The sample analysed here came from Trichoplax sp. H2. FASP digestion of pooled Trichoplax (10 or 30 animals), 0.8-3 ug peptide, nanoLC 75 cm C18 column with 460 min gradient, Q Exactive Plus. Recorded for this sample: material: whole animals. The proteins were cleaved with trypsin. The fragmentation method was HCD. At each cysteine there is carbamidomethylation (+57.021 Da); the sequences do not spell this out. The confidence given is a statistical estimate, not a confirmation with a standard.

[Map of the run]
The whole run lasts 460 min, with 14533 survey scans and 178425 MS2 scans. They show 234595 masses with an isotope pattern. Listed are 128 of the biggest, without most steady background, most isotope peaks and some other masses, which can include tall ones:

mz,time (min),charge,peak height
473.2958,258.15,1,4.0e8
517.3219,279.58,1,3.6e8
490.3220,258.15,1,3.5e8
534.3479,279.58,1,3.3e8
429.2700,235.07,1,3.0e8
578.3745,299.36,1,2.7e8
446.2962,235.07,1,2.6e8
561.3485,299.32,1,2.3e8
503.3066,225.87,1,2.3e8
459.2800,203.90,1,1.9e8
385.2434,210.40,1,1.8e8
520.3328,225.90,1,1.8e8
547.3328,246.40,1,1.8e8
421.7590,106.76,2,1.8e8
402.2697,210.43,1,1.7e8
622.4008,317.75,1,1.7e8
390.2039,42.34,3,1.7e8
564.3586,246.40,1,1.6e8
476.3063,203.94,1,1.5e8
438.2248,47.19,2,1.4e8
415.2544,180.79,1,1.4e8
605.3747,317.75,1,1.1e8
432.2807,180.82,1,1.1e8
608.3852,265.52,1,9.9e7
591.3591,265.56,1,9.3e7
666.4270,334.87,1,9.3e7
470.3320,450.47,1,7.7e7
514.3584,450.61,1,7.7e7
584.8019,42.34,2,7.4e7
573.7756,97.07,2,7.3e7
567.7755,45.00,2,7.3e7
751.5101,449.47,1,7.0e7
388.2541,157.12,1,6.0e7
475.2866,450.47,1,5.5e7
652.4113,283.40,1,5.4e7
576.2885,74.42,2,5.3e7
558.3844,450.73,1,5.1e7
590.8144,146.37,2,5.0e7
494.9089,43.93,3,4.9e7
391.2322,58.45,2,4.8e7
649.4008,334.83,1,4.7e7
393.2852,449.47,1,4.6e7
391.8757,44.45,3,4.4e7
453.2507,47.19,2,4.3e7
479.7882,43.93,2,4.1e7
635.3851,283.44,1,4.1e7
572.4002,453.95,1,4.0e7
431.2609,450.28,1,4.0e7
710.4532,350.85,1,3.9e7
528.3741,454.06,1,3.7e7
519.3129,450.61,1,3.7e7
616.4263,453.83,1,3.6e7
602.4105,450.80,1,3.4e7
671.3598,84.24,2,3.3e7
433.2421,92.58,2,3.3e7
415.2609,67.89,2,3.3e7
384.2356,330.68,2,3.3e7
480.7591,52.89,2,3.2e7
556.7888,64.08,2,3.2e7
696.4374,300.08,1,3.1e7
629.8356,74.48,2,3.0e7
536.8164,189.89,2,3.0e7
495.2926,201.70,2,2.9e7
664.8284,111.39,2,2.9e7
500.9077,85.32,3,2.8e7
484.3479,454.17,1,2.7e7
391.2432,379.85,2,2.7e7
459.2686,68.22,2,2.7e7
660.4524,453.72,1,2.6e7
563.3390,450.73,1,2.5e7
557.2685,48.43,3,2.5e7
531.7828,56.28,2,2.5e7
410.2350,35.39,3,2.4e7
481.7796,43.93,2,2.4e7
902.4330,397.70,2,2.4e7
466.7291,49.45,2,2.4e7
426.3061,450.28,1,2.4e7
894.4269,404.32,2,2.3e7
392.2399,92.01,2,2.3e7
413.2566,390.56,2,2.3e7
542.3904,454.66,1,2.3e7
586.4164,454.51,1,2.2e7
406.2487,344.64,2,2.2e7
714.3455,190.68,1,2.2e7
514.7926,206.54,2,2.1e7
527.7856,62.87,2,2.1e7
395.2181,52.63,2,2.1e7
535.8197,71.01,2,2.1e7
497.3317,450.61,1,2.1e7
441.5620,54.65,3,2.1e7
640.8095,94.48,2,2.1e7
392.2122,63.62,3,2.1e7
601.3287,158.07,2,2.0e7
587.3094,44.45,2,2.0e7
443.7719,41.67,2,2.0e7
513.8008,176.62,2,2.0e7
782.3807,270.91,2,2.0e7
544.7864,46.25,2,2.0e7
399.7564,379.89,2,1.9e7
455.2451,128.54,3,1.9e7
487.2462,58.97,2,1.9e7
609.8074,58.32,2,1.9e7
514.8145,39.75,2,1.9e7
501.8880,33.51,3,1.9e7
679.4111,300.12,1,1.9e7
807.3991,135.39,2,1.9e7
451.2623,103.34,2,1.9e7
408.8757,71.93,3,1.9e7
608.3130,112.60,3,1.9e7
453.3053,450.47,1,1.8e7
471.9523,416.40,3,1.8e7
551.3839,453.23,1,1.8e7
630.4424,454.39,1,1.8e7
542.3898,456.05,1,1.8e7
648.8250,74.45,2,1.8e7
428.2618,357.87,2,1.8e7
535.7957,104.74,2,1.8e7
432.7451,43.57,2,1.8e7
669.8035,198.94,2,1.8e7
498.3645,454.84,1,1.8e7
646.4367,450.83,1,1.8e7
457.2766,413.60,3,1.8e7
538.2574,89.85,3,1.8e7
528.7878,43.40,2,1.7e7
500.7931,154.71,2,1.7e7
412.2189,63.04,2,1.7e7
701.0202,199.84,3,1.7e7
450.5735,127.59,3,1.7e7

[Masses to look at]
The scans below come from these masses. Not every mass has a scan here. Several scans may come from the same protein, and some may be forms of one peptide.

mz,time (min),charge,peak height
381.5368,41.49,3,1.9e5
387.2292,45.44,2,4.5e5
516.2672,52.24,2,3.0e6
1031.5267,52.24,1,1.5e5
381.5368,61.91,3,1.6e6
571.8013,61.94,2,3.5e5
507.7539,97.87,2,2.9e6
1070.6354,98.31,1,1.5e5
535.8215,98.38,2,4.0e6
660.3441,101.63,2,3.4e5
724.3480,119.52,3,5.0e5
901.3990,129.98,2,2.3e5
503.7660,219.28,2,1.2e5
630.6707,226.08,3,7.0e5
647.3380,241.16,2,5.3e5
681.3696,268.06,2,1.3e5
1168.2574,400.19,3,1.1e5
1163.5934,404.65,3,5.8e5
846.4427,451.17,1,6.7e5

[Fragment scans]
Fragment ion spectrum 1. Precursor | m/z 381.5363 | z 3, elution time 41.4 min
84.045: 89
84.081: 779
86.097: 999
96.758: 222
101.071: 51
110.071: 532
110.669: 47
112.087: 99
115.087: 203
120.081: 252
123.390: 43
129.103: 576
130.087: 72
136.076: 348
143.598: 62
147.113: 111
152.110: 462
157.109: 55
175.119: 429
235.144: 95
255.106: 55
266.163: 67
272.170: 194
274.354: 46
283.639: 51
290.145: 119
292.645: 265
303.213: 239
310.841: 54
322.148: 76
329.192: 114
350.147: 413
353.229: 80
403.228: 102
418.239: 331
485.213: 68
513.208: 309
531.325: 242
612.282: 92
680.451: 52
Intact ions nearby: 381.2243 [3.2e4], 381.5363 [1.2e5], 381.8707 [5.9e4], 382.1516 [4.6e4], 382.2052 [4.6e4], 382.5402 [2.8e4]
Labelled peaks:
mz,ion
86.097,immonium L/I
84.081,immonium K-NH3
129.103,y1-H2O+
110.071,immonium H
152.110,y2++
350.147,b3+
136.076,immonium Y
418.239,y3+
513.208,b4+
531.325,y4+
303.213,y2+
147.113,y1+
112.087,immonium R-NH3
612.282,b5+
84.045,a1+
322.148,a3+
130.087,y1-NH3+
485.213,a4+
266.163,y4++
143.598,y2-NH3++
310.841,y7+++
101.071,immonium Q
Proposed peptide: [Gln->pyro-Glu]-QTHYVLDRK, probability 99%
From: Lipoxygenase domain-containing protein (TRIADDRAFT_63720, B3RR87, Trichoplax adhaerens)

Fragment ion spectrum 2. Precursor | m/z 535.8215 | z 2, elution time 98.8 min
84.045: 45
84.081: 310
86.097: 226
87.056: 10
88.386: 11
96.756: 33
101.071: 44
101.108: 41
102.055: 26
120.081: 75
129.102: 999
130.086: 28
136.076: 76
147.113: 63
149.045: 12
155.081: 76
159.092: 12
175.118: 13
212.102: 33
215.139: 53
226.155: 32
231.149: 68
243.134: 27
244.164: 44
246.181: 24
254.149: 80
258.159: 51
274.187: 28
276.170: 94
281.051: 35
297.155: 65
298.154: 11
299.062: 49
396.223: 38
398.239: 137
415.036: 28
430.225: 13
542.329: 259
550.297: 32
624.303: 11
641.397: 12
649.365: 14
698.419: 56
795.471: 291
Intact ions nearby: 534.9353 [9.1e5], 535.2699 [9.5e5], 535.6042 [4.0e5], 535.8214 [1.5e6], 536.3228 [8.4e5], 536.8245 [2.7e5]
Labelled peaks:
mz,ion
129.102,y1-H2O+
84.081,immonium K-NH3
795.471,y8+
542.329,y5+
398.239,y8++
276.170,b2+
254.149,internal PGV
120.081,immonium F
297.155,internal PAQ
147.113,y1+
698.419,y7+
258.159,b2-H2O+
84.045,immonium Q-NH3
101.071,immonium Q
101.108,a1+
396.223,internal VPAQ
550.297,internal PGVPAQ
130.086,y1-NH3+
246.181,y2+
641.397,y6+
Proposed peptide: KFPGVPAQVK, probability 99%
From: Lipoxygenase domain-containing protein (TRIADDRAFT_63720, B3RR87, Trichoplax adhaerens)

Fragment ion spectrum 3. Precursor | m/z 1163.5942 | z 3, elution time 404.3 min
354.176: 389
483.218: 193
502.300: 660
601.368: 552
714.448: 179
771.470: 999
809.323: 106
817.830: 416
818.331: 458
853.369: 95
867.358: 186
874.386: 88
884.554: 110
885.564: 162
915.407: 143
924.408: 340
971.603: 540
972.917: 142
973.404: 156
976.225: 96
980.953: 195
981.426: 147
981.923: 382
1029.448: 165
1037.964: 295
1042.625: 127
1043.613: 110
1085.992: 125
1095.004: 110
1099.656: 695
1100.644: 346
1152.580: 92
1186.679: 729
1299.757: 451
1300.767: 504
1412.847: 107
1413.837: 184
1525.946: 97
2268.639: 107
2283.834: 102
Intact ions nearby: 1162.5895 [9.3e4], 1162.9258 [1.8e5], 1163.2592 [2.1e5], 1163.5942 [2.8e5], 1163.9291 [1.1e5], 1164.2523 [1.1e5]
Labelled peaks:
mz,ion
771.470,y8+
1186.679,y13+
1099.656,y12+
502.300,y5+
601.368,y6+
971.603,y10+
1300.767,y14+ iso1
1299.757,y14+
354.176,internal PQQ
981.923,b16++ iso1
1037.964,b17++
483.218,internal PQQE
714.448,y7+
1029.448,b17-NH3++
885.564,y9+ iso1
981.426,b16++
972.917,b16-NH3++
1042.625,y11+
1085.992,b18-NH3++
884.554,y9+
1412.847,y15+
1525.946,y16+
874.386,b14++
Proposed peptide: DLPQQEMFTDHYQNDVLILSGASLGIVGNLAK picked at isotope +2, probability 90%
From: Lipoxygenase domain-containing protein (TRIADDRAFT_63720, B3RR87, Trichoplax adhaerens)

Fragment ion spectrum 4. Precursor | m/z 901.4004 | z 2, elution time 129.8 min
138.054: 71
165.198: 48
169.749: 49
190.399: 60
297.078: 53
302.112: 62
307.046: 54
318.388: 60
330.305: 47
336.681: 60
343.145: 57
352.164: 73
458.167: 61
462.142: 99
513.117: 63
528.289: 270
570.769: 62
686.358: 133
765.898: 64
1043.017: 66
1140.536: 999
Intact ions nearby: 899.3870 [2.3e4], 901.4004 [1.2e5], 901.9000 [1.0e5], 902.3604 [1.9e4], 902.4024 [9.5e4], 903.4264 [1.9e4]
Labelled peaks:
mz,ion
1140.536,y10+
528.289,y4+
686.358,y6+
462.142,b3+
570.769,y10++
302.112,b2+
Proposed peptide: WDCSLPQNDASPQQR, probability 90%
From: Lipoxygenase domain-containing protein (TRIADDRAFT_63720, B3RR87, Trichoplax adhaerens)

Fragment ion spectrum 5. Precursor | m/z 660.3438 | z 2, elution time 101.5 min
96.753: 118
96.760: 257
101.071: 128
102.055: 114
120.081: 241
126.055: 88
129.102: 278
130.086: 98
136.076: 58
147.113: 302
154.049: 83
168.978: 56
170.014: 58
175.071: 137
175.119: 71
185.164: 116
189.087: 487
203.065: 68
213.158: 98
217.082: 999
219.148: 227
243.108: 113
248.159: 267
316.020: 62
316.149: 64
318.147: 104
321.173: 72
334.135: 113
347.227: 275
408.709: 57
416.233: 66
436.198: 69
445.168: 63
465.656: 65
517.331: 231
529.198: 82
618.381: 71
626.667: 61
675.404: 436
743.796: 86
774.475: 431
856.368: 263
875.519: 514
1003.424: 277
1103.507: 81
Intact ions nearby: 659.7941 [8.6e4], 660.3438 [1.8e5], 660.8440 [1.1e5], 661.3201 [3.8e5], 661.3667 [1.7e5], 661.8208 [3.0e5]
Labelled peaks:
mz,ion
875.519,y9+
675.404,y7+
774.475,y8+
147.113,y1+
129.102,y1-H2O+
347.227,y3+
248.159,y2+
517.331,y5+
175.071,a2+
101.071,immonium Q
130.086,y1-NH3+
618.381,y6+
203.065,b2+
445.168,b4+
Proposed peptide: DSNQTVGTGIVTK, probability 99%
From: Elongation factor Tu (TRIADDRAFT_59049, B3S4D8, Trichoplax adhaerens)

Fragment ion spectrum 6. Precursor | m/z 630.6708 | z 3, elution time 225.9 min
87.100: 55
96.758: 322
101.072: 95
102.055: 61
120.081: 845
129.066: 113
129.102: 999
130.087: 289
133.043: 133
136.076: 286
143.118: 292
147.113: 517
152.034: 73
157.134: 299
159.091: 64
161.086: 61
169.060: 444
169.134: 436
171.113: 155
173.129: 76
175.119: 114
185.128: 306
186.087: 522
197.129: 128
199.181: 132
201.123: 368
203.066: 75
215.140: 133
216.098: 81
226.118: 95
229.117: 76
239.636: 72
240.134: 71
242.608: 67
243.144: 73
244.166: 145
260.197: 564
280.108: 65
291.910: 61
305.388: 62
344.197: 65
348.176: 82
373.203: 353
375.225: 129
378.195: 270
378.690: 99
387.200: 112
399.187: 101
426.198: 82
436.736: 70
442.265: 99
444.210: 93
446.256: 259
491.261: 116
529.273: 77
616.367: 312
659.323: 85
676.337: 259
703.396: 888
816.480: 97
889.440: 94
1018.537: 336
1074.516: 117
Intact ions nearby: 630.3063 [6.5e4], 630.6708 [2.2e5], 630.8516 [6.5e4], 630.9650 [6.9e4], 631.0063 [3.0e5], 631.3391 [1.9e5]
Labelled peaks:
mz,ion
129.102,y1-H2O+
703.396,y7+
120.081,immonium F
260.197,y2+
186.087,b2+
147.113,y1+
169.060,b2-NH3+
169.134,internal PV-CO
201.123,internal IS
1018.537,y10+
616.367,y6+
185.128,internal LA
157.134,internal LA-CO
143.118,internal GL-CO
130.087,y1-NH3+
378.195,b7-H2O++
446.256,y4+
676.337,b6+
171.113,internal GL
375.225,y3+
197.129,internal PV
1074.516,b10+
491.261,internal TNKF
387.200,b7++
399.187,internal PVSD
378.690,b7-NH3++
816.480,y8+
101.072,immonium Q
659.323,b6-NH3+
216.098,internal TN
529.273,b5+
229.117,internal DI
173.129,internal IS-CO
203.066,internal SD
243.144,internal NK
436.736,b8++
344.197,internal FPV
Proposed peptide: GQTNKFPVSDISGLADLK, probability 99%
From: Lipoxygenase domain-containing protein (TRIADDRAFT_63720, B3RR87, Trichoplax adhaerens)

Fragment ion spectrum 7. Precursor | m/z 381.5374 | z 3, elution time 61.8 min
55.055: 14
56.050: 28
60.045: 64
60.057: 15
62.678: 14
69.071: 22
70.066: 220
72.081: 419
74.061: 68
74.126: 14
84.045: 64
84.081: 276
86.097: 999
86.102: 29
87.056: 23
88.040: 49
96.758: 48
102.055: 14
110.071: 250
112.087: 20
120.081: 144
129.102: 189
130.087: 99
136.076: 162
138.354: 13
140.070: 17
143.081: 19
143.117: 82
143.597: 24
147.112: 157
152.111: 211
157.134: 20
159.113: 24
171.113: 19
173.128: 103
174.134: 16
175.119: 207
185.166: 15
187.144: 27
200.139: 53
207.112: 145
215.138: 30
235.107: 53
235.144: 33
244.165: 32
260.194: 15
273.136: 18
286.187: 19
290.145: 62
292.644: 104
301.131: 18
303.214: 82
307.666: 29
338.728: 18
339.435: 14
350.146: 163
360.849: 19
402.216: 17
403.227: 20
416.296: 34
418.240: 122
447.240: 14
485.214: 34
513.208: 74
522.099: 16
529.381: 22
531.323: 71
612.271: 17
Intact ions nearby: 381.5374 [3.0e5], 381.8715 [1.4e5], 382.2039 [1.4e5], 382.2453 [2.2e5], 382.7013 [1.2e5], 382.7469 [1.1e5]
Same precursor as scan 1, but 20 min later. Shared peaks include that scan's b3+, b4+, b5+, y1+, y2+, y2++, y3+ and y4+.
Labelled peaks:
mz,ion
86.097,immonium L/I
72.081,immonium V
84.081,immonium K-NH3
110.071,immonium H
152.111,y2++
129.102,y1-H2O+
350.146,b3+
136.076,immonium Y
147.112,y1+
418.240,y3+
130.087,y1-NH3+
303.214,y2+
513.208,b4+
531.323,y4+
74.061,y1++
84.045,a1+
88.040,immonium D
485.214,a4+
143.597,y2-NH3++
112.087,immonium R-NH3
286.187,y2-NH3+
273.136,internal HY-CO
301.131,internal HY
612.271,b5+
Proposed peptide: [Gln->pyro-Glu]-QTHYVLDRK, probability 95%
From: Lipoxygenase domain-containing protein (TRIADDRAFT_63720, B3RR87, Trichoplax adhaerens)

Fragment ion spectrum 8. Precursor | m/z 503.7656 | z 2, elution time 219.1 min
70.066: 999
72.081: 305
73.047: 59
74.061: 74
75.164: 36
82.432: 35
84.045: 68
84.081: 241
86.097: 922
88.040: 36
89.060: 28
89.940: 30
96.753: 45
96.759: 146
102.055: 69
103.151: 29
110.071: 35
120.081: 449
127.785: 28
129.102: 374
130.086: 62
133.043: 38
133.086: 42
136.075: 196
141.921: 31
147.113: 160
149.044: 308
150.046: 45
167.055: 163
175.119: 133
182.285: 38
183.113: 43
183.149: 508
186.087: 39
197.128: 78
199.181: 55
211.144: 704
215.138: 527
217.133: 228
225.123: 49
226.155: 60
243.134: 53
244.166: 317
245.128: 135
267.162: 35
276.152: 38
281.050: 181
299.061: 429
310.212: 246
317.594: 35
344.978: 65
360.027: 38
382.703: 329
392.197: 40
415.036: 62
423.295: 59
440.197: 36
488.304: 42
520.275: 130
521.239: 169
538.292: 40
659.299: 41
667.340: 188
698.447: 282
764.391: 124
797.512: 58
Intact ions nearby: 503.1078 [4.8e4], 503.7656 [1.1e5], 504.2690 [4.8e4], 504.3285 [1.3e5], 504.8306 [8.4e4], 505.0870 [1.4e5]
Labelled peaks:
mz,ion
70.066,immonium P
86.097,immonium L/I
211.144,internal LP
215.138,a2+
183.149,internal LP-CO
120.081,immonium F
129.102,y1-H2O+
382.703,y6++
244.166,y2+
84.081,immonium K-NH3
217.133,internal PF-CO
667.340,y5+
521.239,internal PFFE
147.113,y1+
245.128,internal PF
520.275,y4+
764.391,y6+
102.055,a1+
84.045,immonium E-H2O
130.086,y1-NH3+
226.155,y2-H2O+
243.134,b2+
225.123,b2-H2O+
392.197,internal PFF
Proposed peptide: ELPFFEPK, probability 75%
From: Trafficking protein particle complex subunit (TRIADDRAFT_32756, B3SBN1, Trichoplax adhaerens), if the peptide is right

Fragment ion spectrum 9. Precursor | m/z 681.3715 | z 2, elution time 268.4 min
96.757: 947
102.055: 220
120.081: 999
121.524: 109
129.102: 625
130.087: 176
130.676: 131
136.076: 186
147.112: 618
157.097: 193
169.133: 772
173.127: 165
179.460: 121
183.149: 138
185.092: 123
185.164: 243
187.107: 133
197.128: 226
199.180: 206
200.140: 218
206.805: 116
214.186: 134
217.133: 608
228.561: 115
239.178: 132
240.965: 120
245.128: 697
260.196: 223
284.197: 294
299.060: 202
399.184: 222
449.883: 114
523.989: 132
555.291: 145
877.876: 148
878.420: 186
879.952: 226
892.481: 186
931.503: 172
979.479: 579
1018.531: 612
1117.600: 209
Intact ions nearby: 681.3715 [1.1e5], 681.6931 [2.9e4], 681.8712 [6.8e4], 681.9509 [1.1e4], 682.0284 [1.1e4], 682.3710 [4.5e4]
Compared with scan 6, the neutral mass is about 528.26 Da lighter. Shared peaks include scan 6's y1+, y2+ and y10+.
Labelled peaks:
mz,ion
120.081,immonium F
245.128,b2+
129.102,y1-H2O+
147.112,y1+
1018.531,y10+
217.133,a2+
260.196,y2+
399.184,internal PVSD
1117.600,y11+
130.087,y1-NH3+
931.503,y9+
Proposed peptide: FPVSDISGLADLK, probability 90%
From: Lipoxygenase domain-containing protein (TRIADDRAFT_63720, B3RR87, Trichoplax adhaerens)

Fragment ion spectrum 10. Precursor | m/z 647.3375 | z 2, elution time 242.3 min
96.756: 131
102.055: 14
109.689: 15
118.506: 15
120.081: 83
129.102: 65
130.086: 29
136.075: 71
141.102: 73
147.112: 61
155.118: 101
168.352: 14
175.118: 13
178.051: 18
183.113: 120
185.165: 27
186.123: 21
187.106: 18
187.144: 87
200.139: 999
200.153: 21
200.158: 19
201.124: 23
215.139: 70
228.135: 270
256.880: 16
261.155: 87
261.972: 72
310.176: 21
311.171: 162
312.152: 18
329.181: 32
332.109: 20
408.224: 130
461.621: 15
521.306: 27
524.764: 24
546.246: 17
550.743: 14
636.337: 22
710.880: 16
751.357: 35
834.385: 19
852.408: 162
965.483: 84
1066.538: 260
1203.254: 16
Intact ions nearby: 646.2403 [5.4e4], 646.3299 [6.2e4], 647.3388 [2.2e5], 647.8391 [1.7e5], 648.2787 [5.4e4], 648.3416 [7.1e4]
Labelled peaks:
mz,ion
200.139,a2+
228.135,b2+
1066.538,y10+
852.408,y8+
311.171,b3-H2O+
408.224,y4+
187.144,internal IT-CO
261.155,y3+
965.483,y9+
120.081,immonium F
215.139,internal IT
129.102,y1-H2O+
147.112,y1+
751.357,y7+
329.181,b3+
130.086,y1-NH3+
521.306,y5+
524.764,y10-H2O++
636.337,y6+
186.123,y2-H2O+
332.109,internal TDD
312.152,b3-NH3+
187.106,y2-NH3+
Proposed peptide: NITLTDDIFGGK, probability 99%
From: Lipoxygenase domain-containing protein (TRIADDRAFT_63720, B3RR87, Trichoplax adhaerens)

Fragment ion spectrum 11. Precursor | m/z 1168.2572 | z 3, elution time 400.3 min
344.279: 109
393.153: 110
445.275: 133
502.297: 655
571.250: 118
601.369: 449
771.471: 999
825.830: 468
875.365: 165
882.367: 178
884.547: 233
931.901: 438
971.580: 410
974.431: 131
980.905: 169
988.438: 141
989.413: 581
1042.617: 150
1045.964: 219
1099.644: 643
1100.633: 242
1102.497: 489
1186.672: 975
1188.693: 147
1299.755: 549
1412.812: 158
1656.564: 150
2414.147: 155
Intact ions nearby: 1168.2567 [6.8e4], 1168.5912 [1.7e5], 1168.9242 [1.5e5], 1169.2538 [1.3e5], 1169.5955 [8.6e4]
Labelled peaks:
mz,ion
771.471,y8+
1186.672,y13+
502.297,y5+
1099.644,y12+
989.413,b16++
1299.755,y14+
1102.497,b18++
601.369,y6+
971.580,y10+
884.547,y9+
1045.964,b17++
882.367,b14++
980.905,b16-NH3++
1042.617,y11+
445.275,y4+
Proposed peptide: DLPQQEM[Oxidation]FTDHYQNDVLILSGASLGIVGNLAK, probability 90%
From: Lipoxygenase domain-containing protein (TRIADDRAFT_63720, B3RR87, Trichoplax adhaerens)

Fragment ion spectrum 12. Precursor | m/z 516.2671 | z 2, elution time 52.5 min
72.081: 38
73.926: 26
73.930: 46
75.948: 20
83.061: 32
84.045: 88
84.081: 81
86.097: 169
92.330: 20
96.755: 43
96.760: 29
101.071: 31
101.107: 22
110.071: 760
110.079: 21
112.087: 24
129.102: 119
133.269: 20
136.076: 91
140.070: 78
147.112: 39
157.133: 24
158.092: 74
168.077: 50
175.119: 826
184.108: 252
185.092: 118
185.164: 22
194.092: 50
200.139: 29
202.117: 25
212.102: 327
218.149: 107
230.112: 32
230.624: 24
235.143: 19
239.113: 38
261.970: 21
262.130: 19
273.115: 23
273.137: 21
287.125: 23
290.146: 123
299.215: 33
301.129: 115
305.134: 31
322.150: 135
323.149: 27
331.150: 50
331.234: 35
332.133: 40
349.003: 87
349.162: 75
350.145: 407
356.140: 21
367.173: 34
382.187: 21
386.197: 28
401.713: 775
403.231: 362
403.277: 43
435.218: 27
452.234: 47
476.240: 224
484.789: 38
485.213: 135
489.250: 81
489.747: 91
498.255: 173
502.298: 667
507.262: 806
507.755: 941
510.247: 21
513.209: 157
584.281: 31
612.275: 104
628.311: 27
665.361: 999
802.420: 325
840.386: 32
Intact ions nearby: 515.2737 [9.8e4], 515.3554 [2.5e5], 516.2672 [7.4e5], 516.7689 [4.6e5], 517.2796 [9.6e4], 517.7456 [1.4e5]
Labelled peaks:
mz,ion
665.361,y5+
507.755,prec-NH3++
175.119,y1+
507.262,prec-H2O++
401.713,y6++
110.071,immonium H
502.298,y4+
350.145,b3-NH3+
403.231,y3+
212.102,b2-H2O+
802.420,y6+
86.097,immonium L/I
513.209,b4-NH3+
290.146,y2+
301.129,internal HY
612.275,b5-NH3+
136.076,immonium Y
84.045,immonium Q-NH3
349.162,b3-H2O+
158.092,y1-NH3+
452.234,y7++
72.081,immonium V
239.113,internal TH
367.173,b3+
840.386,b7-NH3+
230.112,b2+
101.071,a1+
202.117,a2+
112.087,immonium R-NH3
273.115,y2-NH3+
Proposed peptide: QTHYVLDR, probability 99%
From: Lipoxygenase domain-containing protein (TRIADDRAFT_63720, B3RR87, Trichoplax adhaerens)

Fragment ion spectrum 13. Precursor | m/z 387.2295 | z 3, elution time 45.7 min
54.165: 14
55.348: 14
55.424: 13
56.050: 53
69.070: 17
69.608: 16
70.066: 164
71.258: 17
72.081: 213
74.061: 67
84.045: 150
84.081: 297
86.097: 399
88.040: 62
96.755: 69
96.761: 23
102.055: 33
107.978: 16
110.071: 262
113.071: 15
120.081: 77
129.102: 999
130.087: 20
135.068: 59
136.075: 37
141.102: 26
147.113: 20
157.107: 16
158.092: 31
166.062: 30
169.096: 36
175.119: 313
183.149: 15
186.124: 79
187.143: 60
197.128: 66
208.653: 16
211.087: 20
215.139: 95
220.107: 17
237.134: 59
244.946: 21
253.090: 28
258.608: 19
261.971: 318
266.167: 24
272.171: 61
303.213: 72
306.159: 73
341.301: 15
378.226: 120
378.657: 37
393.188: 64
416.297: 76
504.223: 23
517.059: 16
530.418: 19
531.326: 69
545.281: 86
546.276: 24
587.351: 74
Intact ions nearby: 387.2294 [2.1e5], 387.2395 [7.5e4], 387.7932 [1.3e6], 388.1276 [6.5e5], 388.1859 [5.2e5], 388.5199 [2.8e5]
Labelled peaks: nothing assigned
Proposed peptide: no reliable match

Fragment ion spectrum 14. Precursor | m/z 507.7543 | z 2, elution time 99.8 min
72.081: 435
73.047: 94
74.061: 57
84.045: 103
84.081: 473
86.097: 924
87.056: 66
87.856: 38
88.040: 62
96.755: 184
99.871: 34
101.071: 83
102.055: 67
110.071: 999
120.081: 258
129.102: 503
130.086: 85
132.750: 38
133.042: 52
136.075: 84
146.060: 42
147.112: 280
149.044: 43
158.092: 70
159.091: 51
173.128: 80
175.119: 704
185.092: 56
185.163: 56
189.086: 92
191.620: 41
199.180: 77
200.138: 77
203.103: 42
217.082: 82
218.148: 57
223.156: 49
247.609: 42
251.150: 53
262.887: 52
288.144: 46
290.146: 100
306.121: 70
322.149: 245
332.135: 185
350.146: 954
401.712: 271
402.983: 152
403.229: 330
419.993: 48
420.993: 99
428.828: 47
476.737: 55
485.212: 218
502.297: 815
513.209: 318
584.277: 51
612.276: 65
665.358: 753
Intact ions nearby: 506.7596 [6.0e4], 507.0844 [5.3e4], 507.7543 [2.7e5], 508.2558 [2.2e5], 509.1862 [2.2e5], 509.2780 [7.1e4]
Compared with scan 12, the neutral mass is about 17.03 Da lighter. Shared peaks include scan 12's y1+, y2+, y3+, y4+, y5+ and y6++. Moved by the same mass: scan 12's b3+ to 350.146.
Labelled peaks:
mz,ion
110.071,immonium H
350.146,b3+
86.097,immonium L/I
502.297,y4+
665.358,y5+
175.119,y1+
72.081,immonium V
403.229,y3+
513.209,b4+
401.712,y6++
322.149,a3+
485.212,a4+
332.135,b3-H2O+
84.045,a1+
290.146,y2+
136.075,immonium Y
101.071,immonium Q
158.092,y1-NH3+
612.276,b5+
88.040,immonium D
74.061,immonium T
185.092,a2+
584.277,a5+
Proposed peptide: [Gln->pyro-Glu]-QTHYVLDR, probability 99%
From: Lipoxygenase domain-containing protein (TRIADDRAFT_63720, B3RR87, Trichoplax adhaerens)

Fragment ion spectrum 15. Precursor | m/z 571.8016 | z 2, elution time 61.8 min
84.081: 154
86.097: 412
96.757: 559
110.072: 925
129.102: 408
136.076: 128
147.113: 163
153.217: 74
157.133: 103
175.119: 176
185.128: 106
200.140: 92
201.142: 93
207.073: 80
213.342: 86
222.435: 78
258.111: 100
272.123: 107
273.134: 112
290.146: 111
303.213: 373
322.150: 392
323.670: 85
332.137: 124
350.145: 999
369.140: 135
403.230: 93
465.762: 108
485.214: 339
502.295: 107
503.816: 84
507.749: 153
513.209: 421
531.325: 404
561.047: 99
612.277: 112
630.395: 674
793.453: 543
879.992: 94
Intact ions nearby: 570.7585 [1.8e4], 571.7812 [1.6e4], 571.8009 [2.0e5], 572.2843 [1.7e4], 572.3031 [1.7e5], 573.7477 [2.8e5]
Same neutral mass as scan 1, in a different charge state, but 20 min later. Recurring here: that scan's b3+, b4+, b5+, y1+, y2+ and y4+.
Labelled peaks:
mz,ion
350.145,b3+
110.072,immonium H
630.395,y5+
793.453,y6+
513.209,b4+
86.097,immonium L/I
129.102,y1-H2O+
531.325,y4+
322.150,a3+
303.213,y2+
485.214,a4+
147.113,y1+
84.081,immonium K-NH3
136.076,immonium Y
332.137,b3-H2O+
612.277,b5+
465.762,y7++
Proposed peptide: [Gln->pyro-Glu]-QTHYVLDRK, probability 99%
From: Lipoxygenase domain-containing protein (TRIADDRAFT_63720, B3RR87, Trichoplax adhaerens)

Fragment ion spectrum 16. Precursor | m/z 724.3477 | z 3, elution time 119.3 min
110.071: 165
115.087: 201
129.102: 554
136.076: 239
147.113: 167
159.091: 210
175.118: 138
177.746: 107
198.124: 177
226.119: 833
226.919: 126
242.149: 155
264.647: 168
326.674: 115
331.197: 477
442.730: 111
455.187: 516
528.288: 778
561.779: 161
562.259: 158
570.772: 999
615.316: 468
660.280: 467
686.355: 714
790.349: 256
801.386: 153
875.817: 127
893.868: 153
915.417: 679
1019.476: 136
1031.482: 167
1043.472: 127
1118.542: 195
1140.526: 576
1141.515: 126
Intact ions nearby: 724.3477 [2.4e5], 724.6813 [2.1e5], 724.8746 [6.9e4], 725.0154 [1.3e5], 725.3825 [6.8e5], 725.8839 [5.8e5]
Compared with scan 4, the neutral mass is about 369.24 Da heavier. Shared peaks include scan 4's y4+, y6+, y10+ and y10++.
Labelled peaks:
mz,ion
570.772,y10++
226.119,internal PQ
528.288,y4+
686.355,y6+
915.417,y8+
1140.526,y10+
455.187,internal PQND
615.316,y5+
159.091,immonium W
198.124,internal PQ-CO
264.647,y4++
1031.482,b8+
562.259,y10-NH3++
242.149,b2+
801.386,y7+
175.118,y1+
1043.472,y9+
Proposed peptide: IQKWDCSLPQNDASPQQR, probability 99%
From: Lipoxygenase domain-containing protein (TRIADDRAFT_63720, B3RR87, Trichoplax adhaerens)

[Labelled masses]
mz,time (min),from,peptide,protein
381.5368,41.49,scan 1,[Gln->pyro-Glu]-QTHYVLDRK,Lipoxygenase domain-containing protein (B3RR87)
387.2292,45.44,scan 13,not assigned,-
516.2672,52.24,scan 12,QTHYVLDR,Lipoxygenase domain-containing protein (B3RR87)
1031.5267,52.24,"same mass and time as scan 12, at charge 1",QTHYVLDR,Lipoxygenase domain-containing protein (B3RR87)
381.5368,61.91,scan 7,[Gln->pyro-Glu]-QTHYVLDRK,Lipoxygenase domain-containing protein (B3RR87)
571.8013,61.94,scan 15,[Gln->pyro-Glu]-QTHYVLDRK,Lipoxygenase domain-containing protein (B3RR87)
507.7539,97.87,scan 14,[Gln->pyro-Glu]-QTHYVLDR,Lipoxygenase domain-containing protein (B3RR87)
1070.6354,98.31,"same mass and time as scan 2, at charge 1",KFPGVPAQVK,Lipoxygenase domain-containing protein (B3RR87)
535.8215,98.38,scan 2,KFPGVPAQVK,Lipoxygenase domain-containing protein (B3RR87)
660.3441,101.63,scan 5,DSNQTVGTGIVTK,Elongation factor Tu (B3S4D8)
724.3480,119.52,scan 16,IQKWDCSLPQNDASPQQR,Lipoxygenase domain-containing protein (B3RR87)
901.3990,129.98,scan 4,WDCSLPQNDASPQQR,Lipoxygenase domain-containing protein (B3RR87)
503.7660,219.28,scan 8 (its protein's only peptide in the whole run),ELPFFEPK (uncertain),"Trafficking protein particle complex subunit (B3SBN1), if the peptide is right (rests on one peptide)"
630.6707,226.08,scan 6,GQTNKFPVSDISGLADLK,Lipoxygenase domain-containing protein (B3RR87)
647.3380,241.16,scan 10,NITLTDDIFGGK,Lipoxygenase domain-containing protein (B3RR87)
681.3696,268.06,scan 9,FPVSDISGLADLK,Lipoxygenase domain-containing protein (B3RR87)
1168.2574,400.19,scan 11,DLPQQEM[Oxidation]FTDHYQNDVLILSGASLGIVGNLAK,Lipoxygenase domain-containing protein (B3RR87)
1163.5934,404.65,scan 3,DLPQQEMFTDHYQNDVLILSGASLGIVGNLAK picked at isotope +2,Lipoxygenase domain-containing protein (B3RR87)
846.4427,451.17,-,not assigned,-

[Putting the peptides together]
- Scans 1, 2, 3, 4, 6, 7, 9, 10, 11, 12, 14, 15 and 16: 9 peptides of Lipoxygenase domain-containing protein (TRIADDRAFT_63720, B3RR87, Trichoplax adhaerens). These scans cover residues 38-49, 53-70, 120-137 and 145-194 of its 660 residues.